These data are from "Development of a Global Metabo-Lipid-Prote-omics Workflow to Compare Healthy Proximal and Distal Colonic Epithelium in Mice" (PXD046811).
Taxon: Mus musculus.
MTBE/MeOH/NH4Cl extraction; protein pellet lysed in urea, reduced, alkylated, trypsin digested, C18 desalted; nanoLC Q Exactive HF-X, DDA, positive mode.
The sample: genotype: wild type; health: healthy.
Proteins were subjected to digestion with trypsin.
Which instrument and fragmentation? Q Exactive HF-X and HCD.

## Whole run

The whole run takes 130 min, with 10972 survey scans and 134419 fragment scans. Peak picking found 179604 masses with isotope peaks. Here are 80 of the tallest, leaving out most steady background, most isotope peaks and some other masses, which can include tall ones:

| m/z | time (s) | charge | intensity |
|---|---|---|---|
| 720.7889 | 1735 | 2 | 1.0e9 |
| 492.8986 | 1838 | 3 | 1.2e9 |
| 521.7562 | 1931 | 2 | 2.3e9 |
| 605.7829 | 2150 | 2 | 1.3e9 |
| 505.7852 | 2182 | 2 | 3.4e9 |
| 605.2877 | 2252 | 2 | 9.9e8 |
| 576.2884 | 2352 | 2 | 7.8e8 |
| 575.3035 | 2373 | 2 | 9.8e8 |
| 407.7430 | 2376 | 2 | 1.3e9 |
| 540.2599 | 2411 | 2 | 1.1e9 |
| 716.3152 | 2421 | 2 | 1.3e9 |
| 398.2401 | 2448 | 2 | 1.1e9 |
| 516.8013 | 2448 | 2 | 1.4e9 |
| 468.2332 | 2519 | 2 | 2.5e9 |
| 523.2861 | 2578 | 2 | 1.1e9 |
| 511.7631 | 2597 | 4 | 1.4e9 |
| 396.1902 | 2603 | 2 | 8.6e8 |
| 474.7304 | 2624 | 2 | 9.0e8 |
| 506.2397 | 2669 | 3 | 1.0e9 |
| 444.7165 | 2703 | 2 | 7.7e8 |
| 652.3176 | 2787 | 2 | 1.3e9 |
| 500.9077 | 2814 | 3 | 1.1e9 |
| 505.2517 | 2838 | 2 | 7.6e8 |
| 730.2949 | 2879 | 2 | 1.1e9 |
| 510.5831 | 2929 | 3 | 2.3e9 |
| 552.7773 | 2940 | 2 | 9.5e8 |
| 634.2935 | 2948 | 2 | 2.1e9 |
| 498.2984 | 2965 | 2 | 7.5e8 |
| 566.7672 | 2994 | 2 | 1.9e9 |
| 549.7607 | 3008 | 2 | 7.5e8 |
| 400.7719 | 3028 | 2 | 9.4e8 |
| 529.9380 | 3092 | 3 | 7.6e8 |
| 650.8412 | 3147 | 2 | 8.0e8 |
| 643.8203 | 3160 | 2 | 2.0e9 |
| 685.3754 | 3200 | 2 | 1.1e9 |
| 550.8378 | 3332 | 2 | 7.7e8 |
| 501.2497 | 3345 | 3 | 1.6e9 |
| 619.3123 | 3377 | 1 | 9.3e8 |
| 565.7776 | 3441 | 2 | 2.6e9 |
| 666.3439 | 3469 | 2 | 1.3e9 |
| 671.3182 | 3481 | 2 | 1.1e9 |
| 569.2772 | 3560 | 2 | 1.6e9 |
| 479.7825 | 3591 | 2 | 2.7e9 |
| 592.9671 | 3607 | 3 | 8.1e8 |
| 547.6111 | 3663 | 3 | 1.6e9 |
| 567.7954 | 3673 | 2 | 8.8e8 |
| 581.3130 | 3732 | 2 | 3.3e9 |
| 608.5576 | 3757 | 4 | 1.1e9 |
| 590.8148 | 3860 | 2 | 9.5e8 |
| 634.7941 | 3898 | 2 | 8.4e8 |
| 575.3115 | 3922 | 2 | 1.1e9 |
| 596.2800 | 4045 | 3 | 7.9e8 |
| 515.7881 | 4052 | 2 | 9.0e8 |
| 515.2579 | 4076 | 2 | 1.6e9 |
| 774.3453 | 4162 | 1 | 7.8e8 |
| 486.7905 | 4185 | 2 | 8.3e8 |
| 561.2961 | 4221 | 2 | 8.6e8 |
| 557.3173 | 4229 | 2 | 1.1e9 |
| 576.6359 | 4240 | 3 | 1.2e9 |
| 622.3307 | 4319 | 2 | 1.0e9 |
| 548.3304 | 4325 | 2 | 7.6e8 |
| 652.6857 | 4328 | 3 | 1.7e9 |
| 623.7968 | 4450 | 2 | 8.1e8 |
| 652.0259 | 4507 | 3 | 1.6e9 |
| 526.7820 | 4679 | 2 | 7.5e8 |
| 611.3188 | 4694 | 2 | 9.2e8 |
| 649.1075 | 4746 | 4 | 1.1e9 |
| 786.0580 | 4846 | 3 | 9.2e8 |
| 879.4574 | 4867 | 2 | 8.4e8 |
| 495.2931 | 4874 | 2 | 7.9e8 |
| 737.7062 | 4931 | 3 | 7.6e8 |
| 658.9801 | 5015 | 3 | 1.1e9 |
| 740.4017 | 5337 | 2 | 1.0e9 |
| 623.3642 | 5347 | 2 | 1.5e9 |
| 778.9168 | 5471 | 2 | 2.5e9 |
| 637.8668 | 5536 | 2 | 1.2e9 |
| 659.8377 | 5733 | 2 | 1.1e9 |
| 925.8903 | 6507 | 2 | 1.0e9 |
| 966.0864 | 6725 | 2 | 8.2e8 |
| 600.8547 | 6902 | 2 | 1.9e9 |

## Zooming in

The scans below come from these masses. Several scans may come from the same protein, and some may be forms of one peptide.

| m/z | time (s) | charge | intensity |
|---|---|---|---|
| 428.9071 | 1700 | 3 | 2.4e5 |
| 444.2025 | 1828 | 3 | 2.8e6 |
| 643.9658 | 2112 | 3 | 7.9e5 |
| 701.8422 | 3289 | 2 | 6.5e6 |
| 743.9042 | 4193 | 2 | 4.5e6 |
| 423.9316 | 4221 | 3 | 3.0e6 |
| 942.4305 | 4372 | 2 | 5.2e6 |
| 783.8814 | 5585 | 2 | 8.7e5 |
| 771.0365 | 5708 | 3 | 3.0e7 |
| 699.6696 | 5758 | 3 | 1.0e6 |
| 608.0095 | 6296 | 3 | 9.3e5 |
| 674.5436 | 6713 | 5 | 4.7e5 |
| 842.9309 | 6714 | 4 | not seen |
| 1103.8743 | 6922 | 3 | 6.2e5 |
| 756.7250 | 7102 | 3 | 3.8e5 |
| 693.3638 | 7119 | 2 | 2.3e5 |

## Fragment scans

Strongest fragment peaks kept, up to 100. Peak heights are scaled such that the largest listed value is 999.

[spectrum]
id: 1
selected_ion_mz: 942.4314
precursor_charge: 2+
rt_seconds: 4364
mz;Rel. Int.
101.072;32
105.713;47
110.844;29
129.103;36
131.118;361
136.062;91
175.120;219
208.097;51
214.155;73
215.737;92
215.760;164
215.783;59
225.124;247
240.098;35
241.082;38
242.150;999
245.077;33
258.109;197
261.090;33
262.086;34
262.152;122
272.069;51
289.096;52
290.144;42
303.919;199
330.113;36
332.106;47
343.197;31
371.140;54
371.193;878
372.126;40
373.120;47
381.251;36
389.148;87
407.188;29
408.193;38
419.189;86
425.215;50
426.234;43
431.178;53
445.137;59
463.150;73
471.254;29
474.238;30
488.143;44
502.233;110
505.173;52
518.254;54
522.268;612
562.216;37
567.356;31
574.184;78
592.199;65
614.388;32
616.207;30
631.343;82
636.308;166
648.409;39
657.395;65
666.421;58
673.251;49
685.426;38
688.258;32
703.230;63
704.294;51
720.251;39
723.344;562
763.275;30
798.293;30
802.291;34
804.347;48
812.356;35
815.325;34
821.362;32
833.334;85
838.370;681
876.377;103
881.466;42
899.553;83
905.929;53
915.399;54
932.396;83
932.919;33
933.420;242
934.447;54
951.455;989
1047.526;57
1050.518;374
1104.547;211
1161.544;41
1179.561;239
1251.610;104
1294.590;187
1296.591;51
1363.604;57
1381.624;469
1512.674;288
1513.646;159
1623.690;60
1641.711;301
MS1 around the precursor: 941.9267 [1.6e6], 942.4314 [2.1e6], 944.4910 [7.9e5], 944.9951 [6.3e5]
Annotated peaks:
ion	m/z
y1	175.120
y2	262.152
y3	425.215
y4	522.268
y5	636.308
y6	723.344
y7	838.370
y8	951.455
y9	1050.518
y10	1179.561
y11	1294.590
y12	1381.624
y13	1512.674
y14	1641.711
y14²⁺	821.362
b2	242.150
b3	371.193
b4	502.233
b6	704.294
b7	833.334
b8	932.396
y3-NH3	408.193
y10-H2O	1161.544
y12-H2O	1363.604
y14-H2O	1623.690
y14-H2O²⁺	812.356
y15-H2O²⁺	876.377
b2-NH3	225.124
b7-H2O	815.325
a2	214.155
a3	343.197
a4	474.238
precursor-H2O²⁺	932.919
precursor-NH3²⁺	933.420
internal QE-H2O	240.098
internal DE	245.077
internal QE	258.109
internal EM	261.090
internal SDE	332.106
internal QEM-H2O	371.140
internal QEM	389.148
internal SDEV	431.178
internal EMSD	463.150
Imm-Q	101.072
Match: IQEMSDEVLDSNPYSR as its M+1 isotope, 0.90

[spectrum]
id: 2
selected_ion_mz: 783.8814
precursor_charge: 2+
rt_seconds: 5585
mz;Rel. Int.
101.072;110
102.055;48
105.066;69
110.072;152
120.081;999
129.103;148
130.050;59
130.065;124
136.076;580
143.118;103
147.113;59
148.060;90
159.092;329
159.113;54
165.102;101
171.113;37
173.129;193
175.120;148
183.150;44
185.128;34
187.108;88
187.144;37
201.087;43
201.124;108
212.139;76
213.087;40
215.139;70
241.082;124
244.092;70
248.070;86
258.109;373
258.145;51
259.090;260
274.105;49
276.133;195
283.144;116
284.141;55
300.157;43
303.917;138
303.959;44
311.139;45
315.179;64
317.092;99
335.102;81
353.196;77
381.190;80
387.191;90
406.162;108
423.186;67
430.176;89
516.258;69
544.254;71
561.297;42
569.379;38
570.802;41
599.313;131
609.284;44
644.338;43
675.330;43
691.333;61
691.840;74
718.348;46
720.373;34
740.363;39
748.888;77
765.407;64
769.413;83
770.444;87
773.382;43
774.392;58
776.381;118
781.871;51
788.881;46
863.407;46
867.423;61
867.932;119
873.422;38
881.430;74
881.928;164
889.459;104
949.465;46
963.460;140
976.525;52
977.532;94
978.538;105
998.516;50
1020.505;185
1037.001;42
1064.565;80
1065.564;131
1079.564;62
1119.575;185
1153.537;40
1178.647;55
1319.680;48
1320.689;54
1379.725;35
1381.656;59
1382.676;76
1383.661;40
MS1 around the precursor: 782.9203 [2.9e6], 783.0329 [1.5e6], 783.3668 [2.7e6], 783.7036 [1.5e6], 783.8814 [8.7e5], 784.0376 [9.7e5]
Annotated peaks:
ion	m/z
y1	175.120
y5	675.330
y6	776.381
y7	889.459
y8	1020.505
y9	1119.575
y11	1319.680
y12²⁺	740.363
b2	248.070
b3	335.102
b3-H2O	317.092
b4-H2O	430.176
Imm-E	102.055
y11 M+1	1320.689
Match: SC(+57.02)SIVMLTELEER, 0.90
Protein: Receptor-type tyrosine-protein phosphatase alpha (Ptpra, P18052)

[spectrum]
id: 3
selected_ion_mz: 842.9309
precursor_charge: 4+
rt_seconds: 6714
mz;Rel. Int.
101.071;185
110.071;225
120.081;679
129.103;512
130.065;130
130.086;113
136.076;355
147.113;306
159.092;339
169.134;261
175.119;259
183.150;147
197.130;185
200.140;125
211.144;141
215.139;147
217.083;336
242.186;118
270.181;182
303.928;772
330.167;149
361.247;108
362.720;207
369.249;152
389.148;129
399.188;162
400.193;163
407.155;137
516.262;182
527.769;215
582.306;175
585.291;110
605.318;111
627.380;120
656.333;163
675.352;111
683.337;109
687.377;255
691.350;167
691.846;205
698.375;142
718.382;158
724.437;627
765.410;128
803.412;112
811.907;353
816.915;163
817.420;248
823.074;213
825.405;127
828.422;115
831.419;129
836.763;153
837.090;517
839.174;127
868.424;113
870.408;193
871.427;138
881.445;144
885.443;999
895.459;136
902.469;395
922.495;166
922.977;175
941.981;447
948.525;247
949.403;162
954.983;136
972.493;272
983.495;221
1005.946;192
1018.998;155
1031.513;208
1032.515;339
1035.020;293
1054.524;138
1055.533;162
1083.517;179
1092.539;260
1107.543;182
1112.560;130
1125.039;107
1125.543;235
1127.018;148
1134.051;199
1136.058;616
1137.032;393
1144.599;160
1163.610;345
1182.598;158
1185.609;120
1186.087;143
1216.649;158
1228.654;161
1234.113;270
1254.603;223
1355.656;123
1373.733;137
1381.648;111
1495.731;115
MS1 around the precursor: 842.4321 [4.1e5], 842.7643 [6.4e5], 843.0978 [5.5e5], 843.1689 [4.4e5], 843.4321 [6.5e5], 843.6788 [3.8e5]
Annotated peaks:
ion	m/z
y1	175.119
y5	627.380
y6	724.437
y6²⁺	362.720
y8	948.525
y13²⁺	811.907
y14²⁺	885.443
y15²⁺	941.981
y16²⁺	1035.020
y17²⁺	1092.539
y18²⁺	1136.058
y20²⁺	1234.113
y20³⁺	823.074
b5	585.291
b6	698.375
b8	902.469
b11	1185.609
b21²⁺	1254.603
y17-H2O²⁺	1083.517
a2	200.140
internal SDW	389.148
internal PVSD	399.188
Imm-H	110.071
Imm-F	120.081
Imm-Y	136.076
Imm-W	159.092
Match: LNKDNLGFPVSDWLFSTWHYSHPPLLER, 0.98
Protein: CAAX prenyl protease 1 homolog (Zmpste24, Q80W54)

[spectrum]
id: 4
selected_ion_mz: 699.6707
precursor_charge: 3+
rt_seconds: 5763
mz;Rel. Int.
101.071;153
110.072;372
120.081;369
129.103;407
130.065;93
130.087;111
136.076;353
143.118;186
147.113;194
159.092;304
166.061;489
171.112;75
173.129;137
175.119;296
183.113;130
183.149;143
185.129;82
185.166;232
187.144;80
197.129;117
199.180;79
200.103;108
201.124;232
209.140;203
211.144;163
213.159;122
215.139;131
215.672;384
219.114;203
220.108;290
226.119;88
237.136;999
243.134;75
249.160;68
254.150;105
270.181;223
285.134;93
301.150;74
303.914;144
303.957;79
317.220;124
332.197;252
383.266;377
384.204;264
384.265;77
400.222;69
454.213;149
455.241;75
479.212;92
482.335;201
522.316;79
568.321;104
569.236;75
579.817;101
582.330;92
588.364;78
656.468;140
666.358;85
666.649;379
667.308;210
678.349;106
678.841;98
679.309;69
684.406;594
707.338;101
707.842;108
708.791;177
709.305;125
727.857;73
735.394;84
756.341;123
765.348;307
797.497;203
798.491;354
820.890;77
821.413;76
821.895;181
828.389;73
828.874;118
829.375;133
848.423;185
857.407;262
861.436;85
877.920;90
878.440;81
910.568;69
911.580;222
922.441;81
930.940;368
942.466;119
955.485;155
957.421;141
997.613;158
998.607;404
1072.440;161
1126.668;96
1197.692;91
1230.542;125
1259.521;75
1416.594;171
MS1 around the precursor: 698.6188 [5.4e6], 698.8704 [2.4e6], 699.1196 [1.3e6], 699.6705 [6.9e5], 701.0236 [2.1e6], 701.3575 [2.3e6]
Annotated peaks:
ion	m/z
y1	147.113
y3	454.213
y4	569.236
y6	828.389
y7	957.421
y7²⁺	479.212
y8	1072.440
y11	1416.594
y11²⁺	708.791
y12²⁺	765.348
y13²⁺	821.895
y14²⁺	857.407
y15²⁺	930.940
y16³⁺	666.649
b2	237.136
b3	384.204
b4	455.241
b5	568.321
y1-H2O	129.103
y1-NH3	130.087
y12-H2O²⁺	756.341
y15-NH3²⁺	922.441
b6-H2O²⁺	332.197
a2	209.140
Imm-H	110.072
Imm-F	120.081
Imm-W	159.092
Match: VHFALLGTWDEKMDC(+57.02)FK, 0.99
Protein: Oxysterol-binding protein 1 (Osbp, Q3B7Z2)

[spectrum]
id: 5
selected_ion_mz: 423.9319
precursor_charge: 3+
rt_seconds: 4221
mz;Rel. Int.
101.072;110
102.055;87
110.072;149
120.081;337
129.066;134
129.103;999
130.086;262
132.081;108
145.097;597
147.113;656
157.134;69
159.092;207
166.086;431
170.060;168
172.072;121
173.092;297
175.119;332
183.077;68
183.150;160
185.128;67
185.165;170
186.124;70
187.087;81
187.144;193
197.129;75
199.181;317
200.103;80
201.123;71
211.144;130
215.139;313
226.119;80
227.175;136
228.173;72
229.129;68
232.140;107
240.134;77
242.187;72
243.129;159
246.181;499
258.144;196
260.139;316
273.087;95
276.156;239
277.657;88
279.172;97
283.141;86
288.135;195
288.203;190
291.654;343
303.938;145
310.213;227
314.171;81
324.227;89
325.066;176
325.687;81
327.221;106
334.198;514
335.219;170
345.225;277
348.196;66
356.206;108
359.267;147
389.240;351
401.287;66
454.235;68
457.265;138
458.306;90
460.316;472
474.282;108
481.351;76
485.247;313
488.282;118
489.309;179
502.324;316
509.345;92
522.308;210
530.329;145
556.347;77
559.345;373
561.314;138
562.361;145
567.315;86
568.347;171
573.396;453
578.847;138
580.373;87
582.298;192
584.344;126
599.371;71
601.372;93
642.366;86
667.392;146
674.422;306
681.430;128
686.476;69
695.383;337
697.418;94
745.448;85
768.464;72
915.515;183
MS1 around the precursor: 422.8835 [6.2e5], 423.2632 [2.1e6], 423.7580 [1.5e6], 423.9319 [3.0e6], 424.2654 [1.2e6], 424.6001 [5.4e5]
Annotated peaks:
ion	m/z
y1	147.113
y2	276.156
y3	389.240
y4	502.324
y8	915.515
y9²⁺	522.308
y10²⁺	578.847
b2	227.175
b5	584.344
b6	697.418
b7	768.464
y1-H2O	129.103
y1-NH3	130.086
y2-H2O	258.144
b5-NH3	567.315
b9-NH3²⁺	489.309
a2	199.181
a5	556.347
Imm-E	102.055
Match: ILKDNLAILEK, 0.99
Protein: Calcium-binding protein 39-like (Cab39l, Q9DB16)

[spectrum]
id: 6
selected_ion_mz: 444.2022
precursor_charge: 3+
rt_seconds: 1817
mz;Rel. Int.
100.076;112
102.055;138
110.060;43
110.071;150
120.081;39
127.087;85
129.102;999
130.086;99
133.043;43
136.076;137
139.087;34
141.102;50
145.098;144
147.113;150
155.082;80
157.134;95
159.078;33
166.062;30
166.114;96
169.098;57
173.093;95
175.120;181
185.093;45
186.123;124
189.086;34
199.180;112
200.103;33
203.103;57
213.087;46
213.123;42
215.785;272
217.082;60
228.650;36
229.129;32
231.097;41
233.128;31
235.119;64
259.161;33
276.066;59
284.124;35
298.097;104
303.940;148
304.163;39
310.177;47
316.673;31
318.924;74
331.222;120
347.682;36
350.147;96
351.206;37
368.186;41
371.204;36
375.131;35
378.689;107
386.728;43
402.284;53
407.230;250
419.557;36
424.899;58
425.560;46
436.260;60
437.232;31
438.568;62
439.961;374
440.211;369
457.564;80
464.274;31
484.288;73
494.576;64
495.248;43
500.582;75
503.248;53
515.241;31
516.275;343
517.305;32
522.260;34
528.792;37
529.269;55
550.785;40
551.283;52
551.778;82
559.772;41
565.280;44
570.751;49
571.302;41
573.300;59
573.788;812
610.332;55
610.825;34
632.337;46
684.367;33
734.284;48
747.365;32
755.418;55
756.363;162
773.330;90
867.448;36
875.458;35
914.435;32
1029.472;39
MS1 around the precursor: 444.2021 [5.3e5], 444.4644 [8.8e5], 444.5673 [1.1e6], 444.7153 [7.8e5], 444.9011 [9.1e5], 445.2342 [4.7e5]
Annotated peaks:
ion	m/z
y1	147.113
y2	310.177
y3	407.230
y4	522.260
y6	756.363
y6²⁺	378.689
y8	914.435
y9	1029.472
y9²⁺	515.241
b2	173.093
y1-H2O	129.102
y1-NH3	130.086
y10-H2O²⁺	570.751
b2-H2O	155.082
b3-H2O	284.124
a2	145.098
Imm-E	102.055
Imm-H	110.071
Imm-Y	136.076
Match: ATEDGTPHDPYK, 0.99
Protein: Oxysterol-binding protein 1 (Osbp, Q3B7Z2)

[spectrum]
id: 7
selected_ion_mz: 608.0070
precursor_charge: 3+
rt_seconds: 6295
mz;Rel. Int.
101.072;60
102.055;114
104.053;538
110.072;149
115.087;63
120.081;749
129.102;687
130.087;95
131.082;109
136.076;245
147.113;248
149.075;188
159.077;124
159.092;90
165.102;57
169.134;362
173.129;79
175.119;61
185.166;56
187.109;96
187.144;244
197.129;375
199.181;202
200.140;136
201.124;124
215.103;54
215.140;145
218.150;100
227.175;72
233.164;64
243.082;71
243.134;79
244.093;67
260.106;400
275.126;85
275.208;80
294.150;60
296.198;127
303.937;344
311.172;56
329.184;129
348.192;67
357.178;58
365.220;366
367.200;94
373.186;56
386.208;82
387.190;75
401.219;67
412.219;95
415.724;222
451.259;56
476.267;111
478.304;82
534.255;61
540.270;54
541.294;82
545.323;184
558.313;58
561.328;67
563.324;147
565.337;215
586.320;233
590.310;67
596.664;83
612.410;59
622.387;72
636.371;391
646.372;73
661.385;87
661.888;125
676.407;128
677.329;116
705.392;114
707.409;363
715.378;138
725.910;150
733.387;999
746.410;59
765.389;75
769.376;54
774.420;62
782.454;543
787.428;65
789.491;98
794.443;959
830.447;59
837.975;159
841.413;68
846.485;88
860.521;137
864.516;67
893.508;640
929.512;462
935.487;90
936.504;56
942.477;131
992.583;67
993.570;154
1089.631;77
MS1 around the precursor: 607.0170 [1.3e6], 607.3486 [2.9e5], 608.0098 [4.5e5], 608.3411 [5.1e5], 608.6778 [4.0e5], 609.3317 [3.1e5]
Annotated peaks:
ion	m/z
y1	147.113
y2	218.150
y3	365.220
y4	478.304
y5	565.337
y6	636.371
y7	707.409
y8	794.443
y9	893.508
y10	992.583
y11	1089.631
y11²⁺	545.323
b2	200.140
b4	386.208
b6	586.320
b7	733.387
b7²⁺	367.200
b8	830.447
b8²⁺	415.724
b9	929.512
b11²⁺	558.313
y1-H2O	129.102
y1-NH3	130.087
y2-NH3	201.124
y3-NH3	348.192
b7-H2O	715.378
a7	705.392
internal SA-CO	131.082
internal SA	159.077
internal PV-CO	169.134
internal VS	187.109
internal PV	197.129
internal PVV	296.198
internal VSAA	329.184
internal ADSL	387.190
Imm-F	120.081
Match: AKADSLFPVVSAASIFAK, 0.99
Protein: Ribonuclease H2 subunit A (Rnaseh2a, Q9CWY8)
Likely interfering peptide: ADGLAILGVLM(+15.99)K, 2+, precursor 608.85. Ions: b3 244.093, y2 294.150, b4 357.178, y5 563.324, y6 676.407, y7 789.491

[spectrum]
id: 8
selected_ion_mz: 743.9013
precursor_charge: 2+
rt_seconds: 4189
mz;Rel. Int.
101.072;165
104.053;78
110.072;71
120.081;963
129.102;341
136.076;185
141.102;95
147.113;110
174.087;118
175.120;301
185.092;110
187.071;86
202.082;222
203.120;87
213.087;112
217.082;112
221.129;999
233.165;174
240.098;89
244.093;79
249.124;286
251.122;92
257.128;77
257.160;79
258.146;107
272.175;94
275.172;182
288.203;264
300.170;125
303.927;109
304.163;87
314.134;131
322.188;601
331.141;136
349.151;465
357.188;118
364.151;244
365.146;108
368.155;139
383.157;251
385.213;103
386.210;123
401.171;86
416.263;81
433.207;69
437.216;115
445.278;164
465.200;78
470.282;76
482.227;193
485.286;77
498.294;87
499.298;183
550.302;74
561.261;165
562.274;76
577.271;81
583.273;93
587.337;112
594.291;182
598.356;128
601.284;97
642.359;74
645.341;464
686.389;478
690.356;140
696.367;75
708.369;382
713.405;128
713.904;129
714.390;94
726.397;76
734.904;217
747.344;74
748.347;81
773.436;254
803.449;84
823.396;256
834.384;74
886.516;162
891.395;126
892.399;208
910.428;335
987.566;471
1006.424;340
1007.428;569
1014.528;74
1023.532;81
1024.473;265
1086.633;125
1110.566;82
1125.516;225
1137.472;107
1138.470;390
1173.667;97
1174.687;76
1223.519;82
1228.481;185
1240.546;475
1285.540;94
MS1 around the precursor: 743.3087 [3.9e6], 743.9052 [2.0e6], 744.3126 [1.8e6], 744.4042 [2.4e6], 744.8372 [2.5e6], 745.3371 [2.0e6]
Annotated peaks:
ion	m/z
y1	175.120
y2	288.203
y5	645.341
y6	773.436
y7	886.516
y8	987.566
y9	1086.633
y10	1173.667
y10²⁺	587.337
y12²⁺	686.389
b2	213.087
b3	314.134
b4	401.171
b6	601.284
y8-H2O²⁺	485.286
b4-H2O	383.157
b5-H2O	482.227
b6-H2O	583.273
a2	185.092
precursor-H2O²⁺	734.904
internal LKPM	470.282
Imm-M	104.053
Match: DPTSVTLKPMEIR, 0.99
Protein: Lysosomal alpha-mannosidase (Man2b1, O09159)

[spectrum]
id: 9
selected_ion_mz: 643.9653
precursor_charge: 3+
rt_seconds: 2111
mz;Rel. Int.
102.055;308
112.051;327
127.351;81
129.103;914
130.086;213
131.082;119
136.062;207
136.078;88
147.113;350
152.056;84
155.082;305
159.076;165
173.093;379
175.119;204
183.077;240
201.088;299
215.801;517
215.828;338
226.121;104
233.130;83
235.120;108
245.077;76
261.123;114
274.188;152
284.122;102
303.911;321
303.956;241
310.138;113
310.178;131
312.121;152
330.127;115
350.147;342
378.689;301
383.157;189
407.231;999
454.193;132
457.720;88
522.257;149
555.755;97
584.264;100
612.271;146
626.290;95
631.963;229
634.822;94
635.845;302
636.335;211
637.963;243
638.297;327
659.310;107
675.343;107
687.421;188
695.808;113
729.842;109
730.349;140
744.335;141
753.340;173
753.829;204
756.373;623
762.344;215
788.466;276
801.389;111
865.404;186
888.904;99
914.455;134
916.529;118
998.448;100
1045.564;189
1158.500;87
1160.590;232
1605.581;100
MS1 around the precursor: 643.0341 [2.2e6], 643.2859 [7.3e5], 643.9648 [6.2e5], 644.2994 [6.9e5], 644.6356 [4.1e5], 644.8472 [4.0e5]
Compared with scan 6, the neutral mass is about 599.29 Da heavier. Recurring here: that scan's y1, y2, y3, y4, y6 and y6²⁺.
Annotated peaks:
ion	m/z
y1	147.113
y2	310.178
y3	407.231
y4	522.257
y5	659.310
y6	756.373
y6²⁺	378.689
y8²⁺	457.720
y10	1158.500
y13²⁺	729.842
y16²⁺	865.404
b2	201.088
b3	330.127
b15²⁺	762.344
y1-H2O	129.103
y1-NH3	130.086
b2-H2O	183.077
b3-H2O	312.121
b4-H2O	383.157
b5-H2O	454.193
b10-H2O	998.448
b14-H2O²⁺	695.808
b15-H2O²⁺	753.340
b15-NH3²⁺	753.829
a1	102.055
a2	173.093
precursor-H2O³⁺	637.963
precursor-NH3³⁺	638.297
internal GT-CO	131.082
internal GT	159.076
internal PY-CO	233.130
internal PH	235.120
internal ED	245.077
internal PY	261.123
internal PHD	350.147
Imm-Y	136.078
y13²⁺ M+1	730.349
Match: EAEAAKATEDGTPHDPYK, 0.99
Protein: Oxysterol-binding protein 1 (Osbp, Q3B7Z2)
Likely interfering peptide: KDEQTGAITVAR, 2+, precursor 644.85. Ions: y1 175.119, y7 687.421, y8 788.466, y9 916.529, y10 1045.564, y11 1160.590

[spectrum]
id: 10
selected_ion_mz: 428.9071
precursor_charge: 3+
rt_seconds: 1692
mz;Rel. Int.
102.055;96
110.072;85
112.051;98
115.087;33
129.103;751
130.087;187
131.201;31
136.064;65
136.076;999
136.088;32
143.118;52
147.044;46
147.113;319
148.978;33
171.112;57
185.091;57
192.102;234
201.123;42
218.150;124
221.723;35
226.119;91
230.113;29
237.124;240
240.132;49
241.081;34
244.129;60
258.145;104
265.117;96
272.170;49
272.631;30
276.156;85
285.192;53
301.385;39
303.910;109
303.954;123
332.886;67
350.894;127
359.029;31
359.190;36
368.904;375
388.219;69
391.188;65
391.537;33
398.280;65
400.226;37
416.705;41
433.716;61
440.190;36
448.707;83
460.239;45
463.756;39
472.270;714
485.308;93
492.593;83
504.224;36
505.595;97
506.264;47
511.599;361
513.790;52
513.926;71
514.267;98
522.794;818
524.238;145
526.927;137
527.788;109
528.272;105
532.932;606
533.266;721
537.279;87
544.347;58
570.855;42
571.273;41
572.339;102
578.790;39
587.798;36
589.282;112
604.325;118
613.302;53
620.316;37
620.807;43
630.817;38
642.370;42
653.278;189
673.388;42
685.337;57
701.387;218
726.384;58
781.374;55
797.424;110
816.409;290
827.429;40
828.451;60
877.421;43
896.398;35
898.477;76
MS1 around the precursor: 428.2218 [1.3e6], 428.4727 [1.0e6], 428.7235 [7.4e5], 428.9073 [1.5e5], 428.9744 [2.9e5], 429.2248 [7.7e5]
Annotated peaks: no assignments
Match: unassigned

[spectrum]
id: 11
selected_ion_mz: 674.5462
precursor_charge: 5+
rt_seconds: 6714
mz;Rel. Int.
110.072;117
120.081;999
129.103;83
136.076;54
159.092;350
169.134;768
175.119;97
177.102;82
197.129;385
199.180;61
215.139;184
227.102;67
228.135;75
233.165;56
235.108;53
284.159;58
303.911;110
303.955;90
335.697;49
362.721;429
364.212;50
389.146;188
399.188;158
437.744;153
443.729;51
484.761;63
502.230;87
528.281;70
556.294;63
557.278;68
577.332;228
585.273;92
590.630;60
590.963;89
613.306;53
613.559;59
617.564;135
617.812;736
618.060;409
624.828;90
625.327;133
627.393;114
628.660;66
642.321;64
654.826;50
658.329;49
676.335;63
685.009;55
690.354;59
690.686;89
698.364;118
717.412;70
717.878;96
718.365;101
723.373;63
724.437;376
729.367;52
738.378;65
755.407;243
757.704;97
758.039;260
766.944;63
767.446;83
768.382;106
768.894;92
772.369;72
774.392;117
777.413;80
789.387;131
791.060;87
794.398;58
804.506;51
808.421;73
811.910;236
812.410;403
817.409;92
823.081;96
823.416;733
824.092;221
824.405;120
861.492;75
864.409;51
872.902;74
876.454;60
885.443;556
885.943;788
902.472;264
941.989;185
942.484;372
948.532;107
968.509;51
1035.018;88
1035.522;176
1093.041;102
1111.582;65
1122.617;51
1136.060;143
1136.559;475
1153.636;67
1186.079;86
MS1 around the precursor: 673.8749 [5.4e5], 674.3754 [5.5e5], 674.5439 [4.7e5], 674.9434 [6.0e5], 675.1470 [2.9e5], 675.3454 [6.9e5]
Same neutral mass as scan 3, at another charge and at about the same time. Shared peaks include scan 3's y6²⁺, y8, y13²⁺, y14²⁺, y15²⁺, y16²⁺, y18²⁺ and y20³⁺.
Annotated peaks:
ion	m/z
y1	175.119
y5	627.393
y6	724.437
y6²⁺	362.721
y7	861.492
y8	948.532
y9	1111.582
y9²⁺	556.294
y10²⁺	624.828
y11²⁺	717.878
y12²⁺	768.382
y13²⁺	811.910
y14²⁺	885.443
y14³⁺	590.630
y15²⁺	941.989
y16²⁺	1035.018
y16³⁺	690.354
y18²⁺	1136.060
y18³⁺	757.704
y20³⁺	823.081
b2	228.135
b7	755.407
b8	902.472
b7-NH3	738.378
b12-NH3²⁺	642.321
internal PVS	284.159
internal SDW	389.146
internal PVSD	399.188
internal SDWL	502.230
Imm-H	110.072
Imm-F	120.081
Imm-Y	136.076
Imm-W	159.092
y14³⁺ M+1	590.963
y10²⁺ M+1	625.327
y16³⁺ M+1	690.686
y18³⁺ M+1	758.039
y13²⁺ M+1	812.410
y14²⁺ M+1	885.943
y15²⁺ M+1	942.484
y16²⁺ M+1	1035.522
Match: LNKDNLGFPVSDWLFSTWHYSHPPLLER, 0.99
Protein: CAAX prenyl protease 1 homolog (Zmpste24, Q80W54)

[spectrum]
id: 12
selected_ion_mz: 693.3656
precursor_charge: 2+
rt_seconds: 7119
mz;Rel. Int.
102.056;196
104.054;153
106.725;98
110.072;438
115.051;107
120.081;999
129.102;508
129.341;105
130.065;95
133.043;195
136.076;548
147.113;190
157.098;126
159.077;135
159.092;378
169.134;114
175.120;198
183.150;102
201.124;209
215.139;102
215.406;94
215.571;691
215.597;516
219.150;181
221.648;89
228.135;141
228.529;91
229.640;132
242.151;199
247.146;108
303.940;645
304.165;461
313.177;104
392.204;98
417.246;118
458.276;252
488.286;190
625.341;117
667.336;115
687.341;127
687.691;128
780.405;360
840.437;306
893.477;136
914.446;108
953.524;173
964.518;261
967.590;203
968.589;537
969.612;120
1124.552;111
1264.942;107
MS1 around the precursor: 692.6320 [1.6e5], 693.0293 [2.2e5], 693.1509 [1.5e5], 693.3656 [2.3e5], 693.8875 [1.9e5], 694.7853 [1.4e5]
Annotated peaks: no assignments
Match: unidentified

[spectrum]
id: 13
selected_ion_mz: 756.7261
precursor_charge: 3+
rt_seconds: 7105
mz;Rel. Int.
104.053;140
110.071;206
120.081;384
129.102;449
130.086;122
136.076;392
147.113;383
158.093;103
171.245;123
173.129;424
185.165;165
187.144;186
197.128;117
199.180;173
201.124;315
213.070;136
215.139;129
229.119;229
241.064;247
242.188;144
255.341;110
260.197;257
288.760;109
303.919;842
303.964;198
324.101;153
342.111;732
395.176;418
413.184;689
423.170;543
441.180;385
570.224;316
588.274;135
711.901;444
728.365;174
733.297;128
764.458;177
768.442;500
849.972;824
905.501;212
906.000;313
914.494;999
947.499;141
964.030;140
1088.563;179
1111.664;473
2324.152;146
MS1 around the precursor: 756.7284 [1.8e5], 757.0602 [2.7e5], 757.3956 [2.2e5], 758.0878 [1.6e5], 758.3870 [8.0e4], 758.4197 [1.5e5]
Annotated peaks:
ion	m/z
y1	147.113
y2	260.197
y3²⁺	187.144
y9	1111.664
y12²⁺	711.901
y13²⁺	768.442
y14²⁺	849.972
y15²⁺	914.494
y16²⁺	964.030
b2	241.064
b3	342.111
b4	441.180
b5	570.224
y1-H2O	129.102
y1-NH3	130.086
y2-H2O	242.188
b3-H2O	324.101
b4-H2O	423.170
a2	213.070
a4	413.184
internal TV-CO	173.129
internal TV	201.124
internal VE	229.119
Imm-M	104.053
Imm-H	110.071
Imm-F	120.081
Imm-Y	136.076
Match: C(+39.99)PTVEYISSHPHILFMLLK, 0.75
Protein: Calcium-binding protein 39-like (Cab39l, Q9DB16), if the peptide is right

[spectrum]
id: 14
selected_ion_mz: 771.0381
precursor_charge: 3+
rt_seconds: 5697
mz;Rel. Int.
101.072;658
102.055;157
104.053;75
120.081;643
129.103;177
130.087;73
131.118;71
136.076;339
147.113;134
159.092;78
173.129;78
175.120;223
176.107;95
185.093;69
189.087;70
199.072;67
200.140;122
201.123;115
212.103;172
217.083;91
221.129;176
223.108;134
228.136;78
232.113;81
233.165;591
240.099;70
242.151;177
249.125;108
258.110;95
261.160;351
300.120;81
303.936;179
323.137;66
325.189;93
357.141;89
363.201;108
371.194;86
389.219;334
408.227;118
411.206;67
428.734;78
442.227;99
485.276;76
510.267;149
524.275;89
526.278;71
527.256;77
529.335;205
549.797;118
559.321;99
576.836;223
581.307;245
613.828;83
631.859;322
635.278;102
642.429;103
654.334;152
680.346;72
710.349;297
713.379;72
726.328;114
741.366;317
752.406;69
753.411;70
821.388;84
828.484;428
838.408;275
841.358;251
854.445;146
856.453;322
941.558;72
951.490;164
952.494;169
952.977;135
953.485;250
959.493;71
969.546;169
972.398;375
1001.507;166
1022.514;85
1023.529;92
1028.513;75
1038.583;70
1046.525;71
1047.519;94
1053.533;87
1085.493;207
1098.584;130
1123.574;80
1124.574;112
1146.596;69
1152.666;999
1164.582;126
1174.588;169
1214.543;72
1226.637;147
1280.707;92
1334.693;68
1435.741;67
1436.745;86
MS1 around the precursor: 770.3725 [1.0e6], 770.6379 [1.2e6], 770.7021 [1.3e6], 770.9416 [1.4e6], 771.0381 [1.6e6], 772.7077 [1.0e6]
Annotated peaks:
ion	m/z
y1	147.113
y4	524.275
y6	726.328
y7	841.358
y8	972.398
y9	1085.493
b5	559.321
b8	856.453
b8²⁺	428.734
b9	969.546
b9²⁺	485.276
b10	1098.584
b10²⁺	549.797
b11	1226.637
b11²⁺	613.828
y1-H2O	129.103
y1-NH3	130.087
b2-H2O	185.093
b9-NH3	952.494
internal LEQ	371.194
Imm-Q	101.072
Imm-E	102.055
Imm-M	104.053
Imm-F	120.081
Match: TTTRVPAELEQIMDSDTFEK, 0.90
Protein: CAAX prenyl protease 1 homolog (Zmpste24, Q80W54)
Likely interfering peptide: ESPYDHQSLQTALQEAFTSR, 3+, precursor 770.04. Ions: y1 175.120, b2 217.083, y3 363.201, y4 510.267, y5 581.307, y6 710.349, y7 838.408, y8 951.490, y10 1123.574

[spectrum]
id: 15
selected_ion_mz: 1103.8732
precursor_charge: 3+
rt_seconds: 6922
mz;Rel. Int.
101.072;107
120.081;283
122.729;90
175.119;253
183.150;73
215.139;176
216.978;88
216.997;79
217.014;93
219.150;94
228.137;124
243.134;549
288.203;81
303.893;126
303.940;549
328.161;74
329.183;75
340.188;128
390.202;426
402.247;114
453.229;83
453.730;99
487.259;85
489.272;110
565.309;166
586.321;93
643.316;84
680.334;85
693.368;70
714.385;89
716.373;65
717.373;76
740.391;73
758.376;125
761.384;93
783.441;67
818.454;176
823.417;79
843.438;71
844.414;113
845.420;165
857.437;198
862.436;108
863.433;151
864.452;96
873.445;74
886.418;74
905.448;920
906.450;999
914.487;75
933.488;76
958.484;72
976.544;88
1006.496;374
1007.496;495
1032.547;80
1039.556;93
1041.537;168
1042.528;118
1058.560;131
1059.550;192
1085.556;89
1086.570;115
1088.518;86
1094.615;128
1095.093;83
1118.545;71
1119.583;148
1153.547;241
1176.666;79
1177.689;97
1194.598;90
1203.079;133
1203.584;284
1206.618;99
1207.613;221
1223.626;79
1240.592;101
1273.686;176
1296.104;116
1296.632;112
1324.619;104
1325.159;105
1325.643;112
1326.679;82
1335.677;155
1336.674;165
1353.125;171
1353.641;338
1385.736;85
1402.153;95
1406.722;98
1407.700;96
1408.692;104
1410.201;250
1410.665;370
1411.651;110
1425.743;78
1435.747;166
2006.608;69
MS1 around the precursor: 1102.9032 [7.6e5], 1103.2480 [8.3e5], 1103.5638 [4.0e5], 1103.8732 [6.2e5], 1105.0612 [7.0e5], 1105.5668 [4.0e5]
Annotated peaks:
ion	m/z
y1	175.119
y2	288.203
y7	818.454
y8	933.488
y9	1032.547
y12	1273.686
y16²⁺	873.445
y21²⁺	1153.547
y22²⁺	1203.079
y23²⁺	1296.104
y24²⁺	1324.619
y25²⁺	1353.125
b2	243.134
b3	390.202
b4	489.272
y16-H2O²⁺	864.452
b6-NH3	643.316
b8-NH3	886.418
a2	215.139
internal VNGG	328.161
Imm-Q	101.072
Imm-F	120.081
y22²⁺ M+1	1203.584
Match: LEFVNGGWVMNDEAATHYGAIVDQMTLGLR as its M+2 isotope, 0.60; or LEFVN(+0.98)GGWVMNDEAATHYGAIVDQMTLGLR as its M+1 isotope, 0.40
Either deamidation, or the instrument picked a heavier isotope.
Protein: Lysosomal alpha-mannosidase (Man2b1, O09159)

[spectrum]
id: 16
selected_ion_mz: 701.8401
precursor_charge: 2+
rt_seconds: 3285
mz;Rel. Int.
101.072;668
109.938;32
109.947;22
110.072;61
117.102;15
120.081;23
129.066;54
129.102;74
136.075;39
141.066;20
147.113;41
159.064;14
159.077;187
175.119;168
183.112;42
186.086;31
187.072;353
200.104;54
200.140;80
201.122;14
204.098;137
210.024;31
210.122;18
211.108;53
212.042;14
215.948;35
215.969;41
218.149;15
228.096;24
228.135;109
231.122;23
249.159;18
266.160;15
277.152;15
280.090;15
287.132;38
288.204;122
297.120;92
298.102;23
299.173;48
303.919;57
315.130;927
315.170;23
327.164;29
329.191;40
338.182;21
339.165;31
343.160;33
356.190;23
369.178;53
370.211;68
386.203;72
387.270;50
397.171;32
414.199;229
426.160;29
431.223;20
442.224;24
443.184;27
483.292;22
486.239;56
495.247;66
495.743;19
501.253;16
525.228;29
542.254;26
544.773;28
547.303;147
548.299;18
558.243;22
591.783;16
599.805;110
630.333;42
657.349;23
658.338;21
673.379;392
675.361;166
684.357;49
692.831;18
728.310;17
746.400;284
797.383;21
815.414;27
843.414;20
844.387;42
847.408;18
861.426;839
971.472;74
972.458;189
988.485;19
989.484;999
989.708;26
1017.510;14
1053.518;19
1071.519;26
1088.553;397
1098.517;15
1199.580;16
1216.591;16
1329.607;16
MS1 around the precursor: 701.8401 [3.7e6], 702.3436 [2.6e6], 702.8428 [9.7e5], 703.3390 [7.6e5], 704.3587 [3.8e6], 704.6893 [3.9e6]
Annotated peaks: no assignments
Match: no confident match

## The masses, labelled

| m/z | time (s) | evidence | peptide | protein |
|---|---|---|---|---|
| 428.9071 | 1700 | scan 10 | unassigned | - |
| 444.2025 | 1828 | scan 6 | ATEDGTPHDPYK | Osbp |
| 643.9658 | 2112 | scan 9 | EAEAAKATEDGTPHDPYK | Osbp |
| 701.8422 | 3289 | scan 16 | unassigned | - |
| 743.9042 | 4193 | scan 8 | DPTSVTLKPMEIR | Man2b1 |
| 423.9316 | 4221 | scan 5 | ILKDNLAILEK | Cab39l |
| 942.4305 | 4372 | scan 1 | IQEMSDEVLDSNPYSR as its M+1 isotope | - |
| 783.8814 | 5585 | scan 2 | SC(+57.02)SIVMLTELEER | Ptpra |
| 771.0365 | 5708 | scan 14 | TTTRVPAELEQIMDSDTFEK | Zmpste24 |
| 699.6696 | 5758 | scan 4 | VHFALLGTWDEKMDC(+57.02)FK | Osbp |
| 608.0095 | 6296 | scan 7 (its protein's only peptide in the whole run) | AKADSLFPVVSAASIFAK | Rnaseh2a (rests on one peptide) |
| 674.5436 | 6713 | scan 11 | LNKDNLGFPVSDWLFSTWHYSHPPLLER | Zmpste24 |
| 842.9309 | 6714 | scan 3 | LNKDNLGFPVSDWLFSTWHYSHPPLLER | Zmpste24 |
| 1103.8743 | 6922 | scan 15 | LEFVNGGWVMNDEAATHYGAIVDQMTLGLR as its M+2 isotope (uncertain) | Man2b1 |
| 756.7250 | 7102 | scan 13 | C(+39.99)PTVEYISSHPHILFMLLK (uncertain) | Cab39l, if the peptide is right |
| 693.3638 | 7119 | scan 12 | unassigned | - |

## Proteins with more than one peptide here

- Scans 3, 11 and 14: 2 peptides of CAAX prenyl protease 1 homolog (Zmpste24, Q80W54). These scans cover residues 47-66 and 438-465 of its 475 residues.
- Scans 4, 6 and 9: 3 peptides of Oxysterol-binding protein 1 (Osbp, Q3B7Z2). These scans cover residues 636-652 and 749-766 of its 805 residues.
- Scans 8 and 15: 2 peptides of Lysosomal alpha-mannosidase (Man2b1, O09159). These scans cover residues 148-177 and 987-999 of its 1013 residues.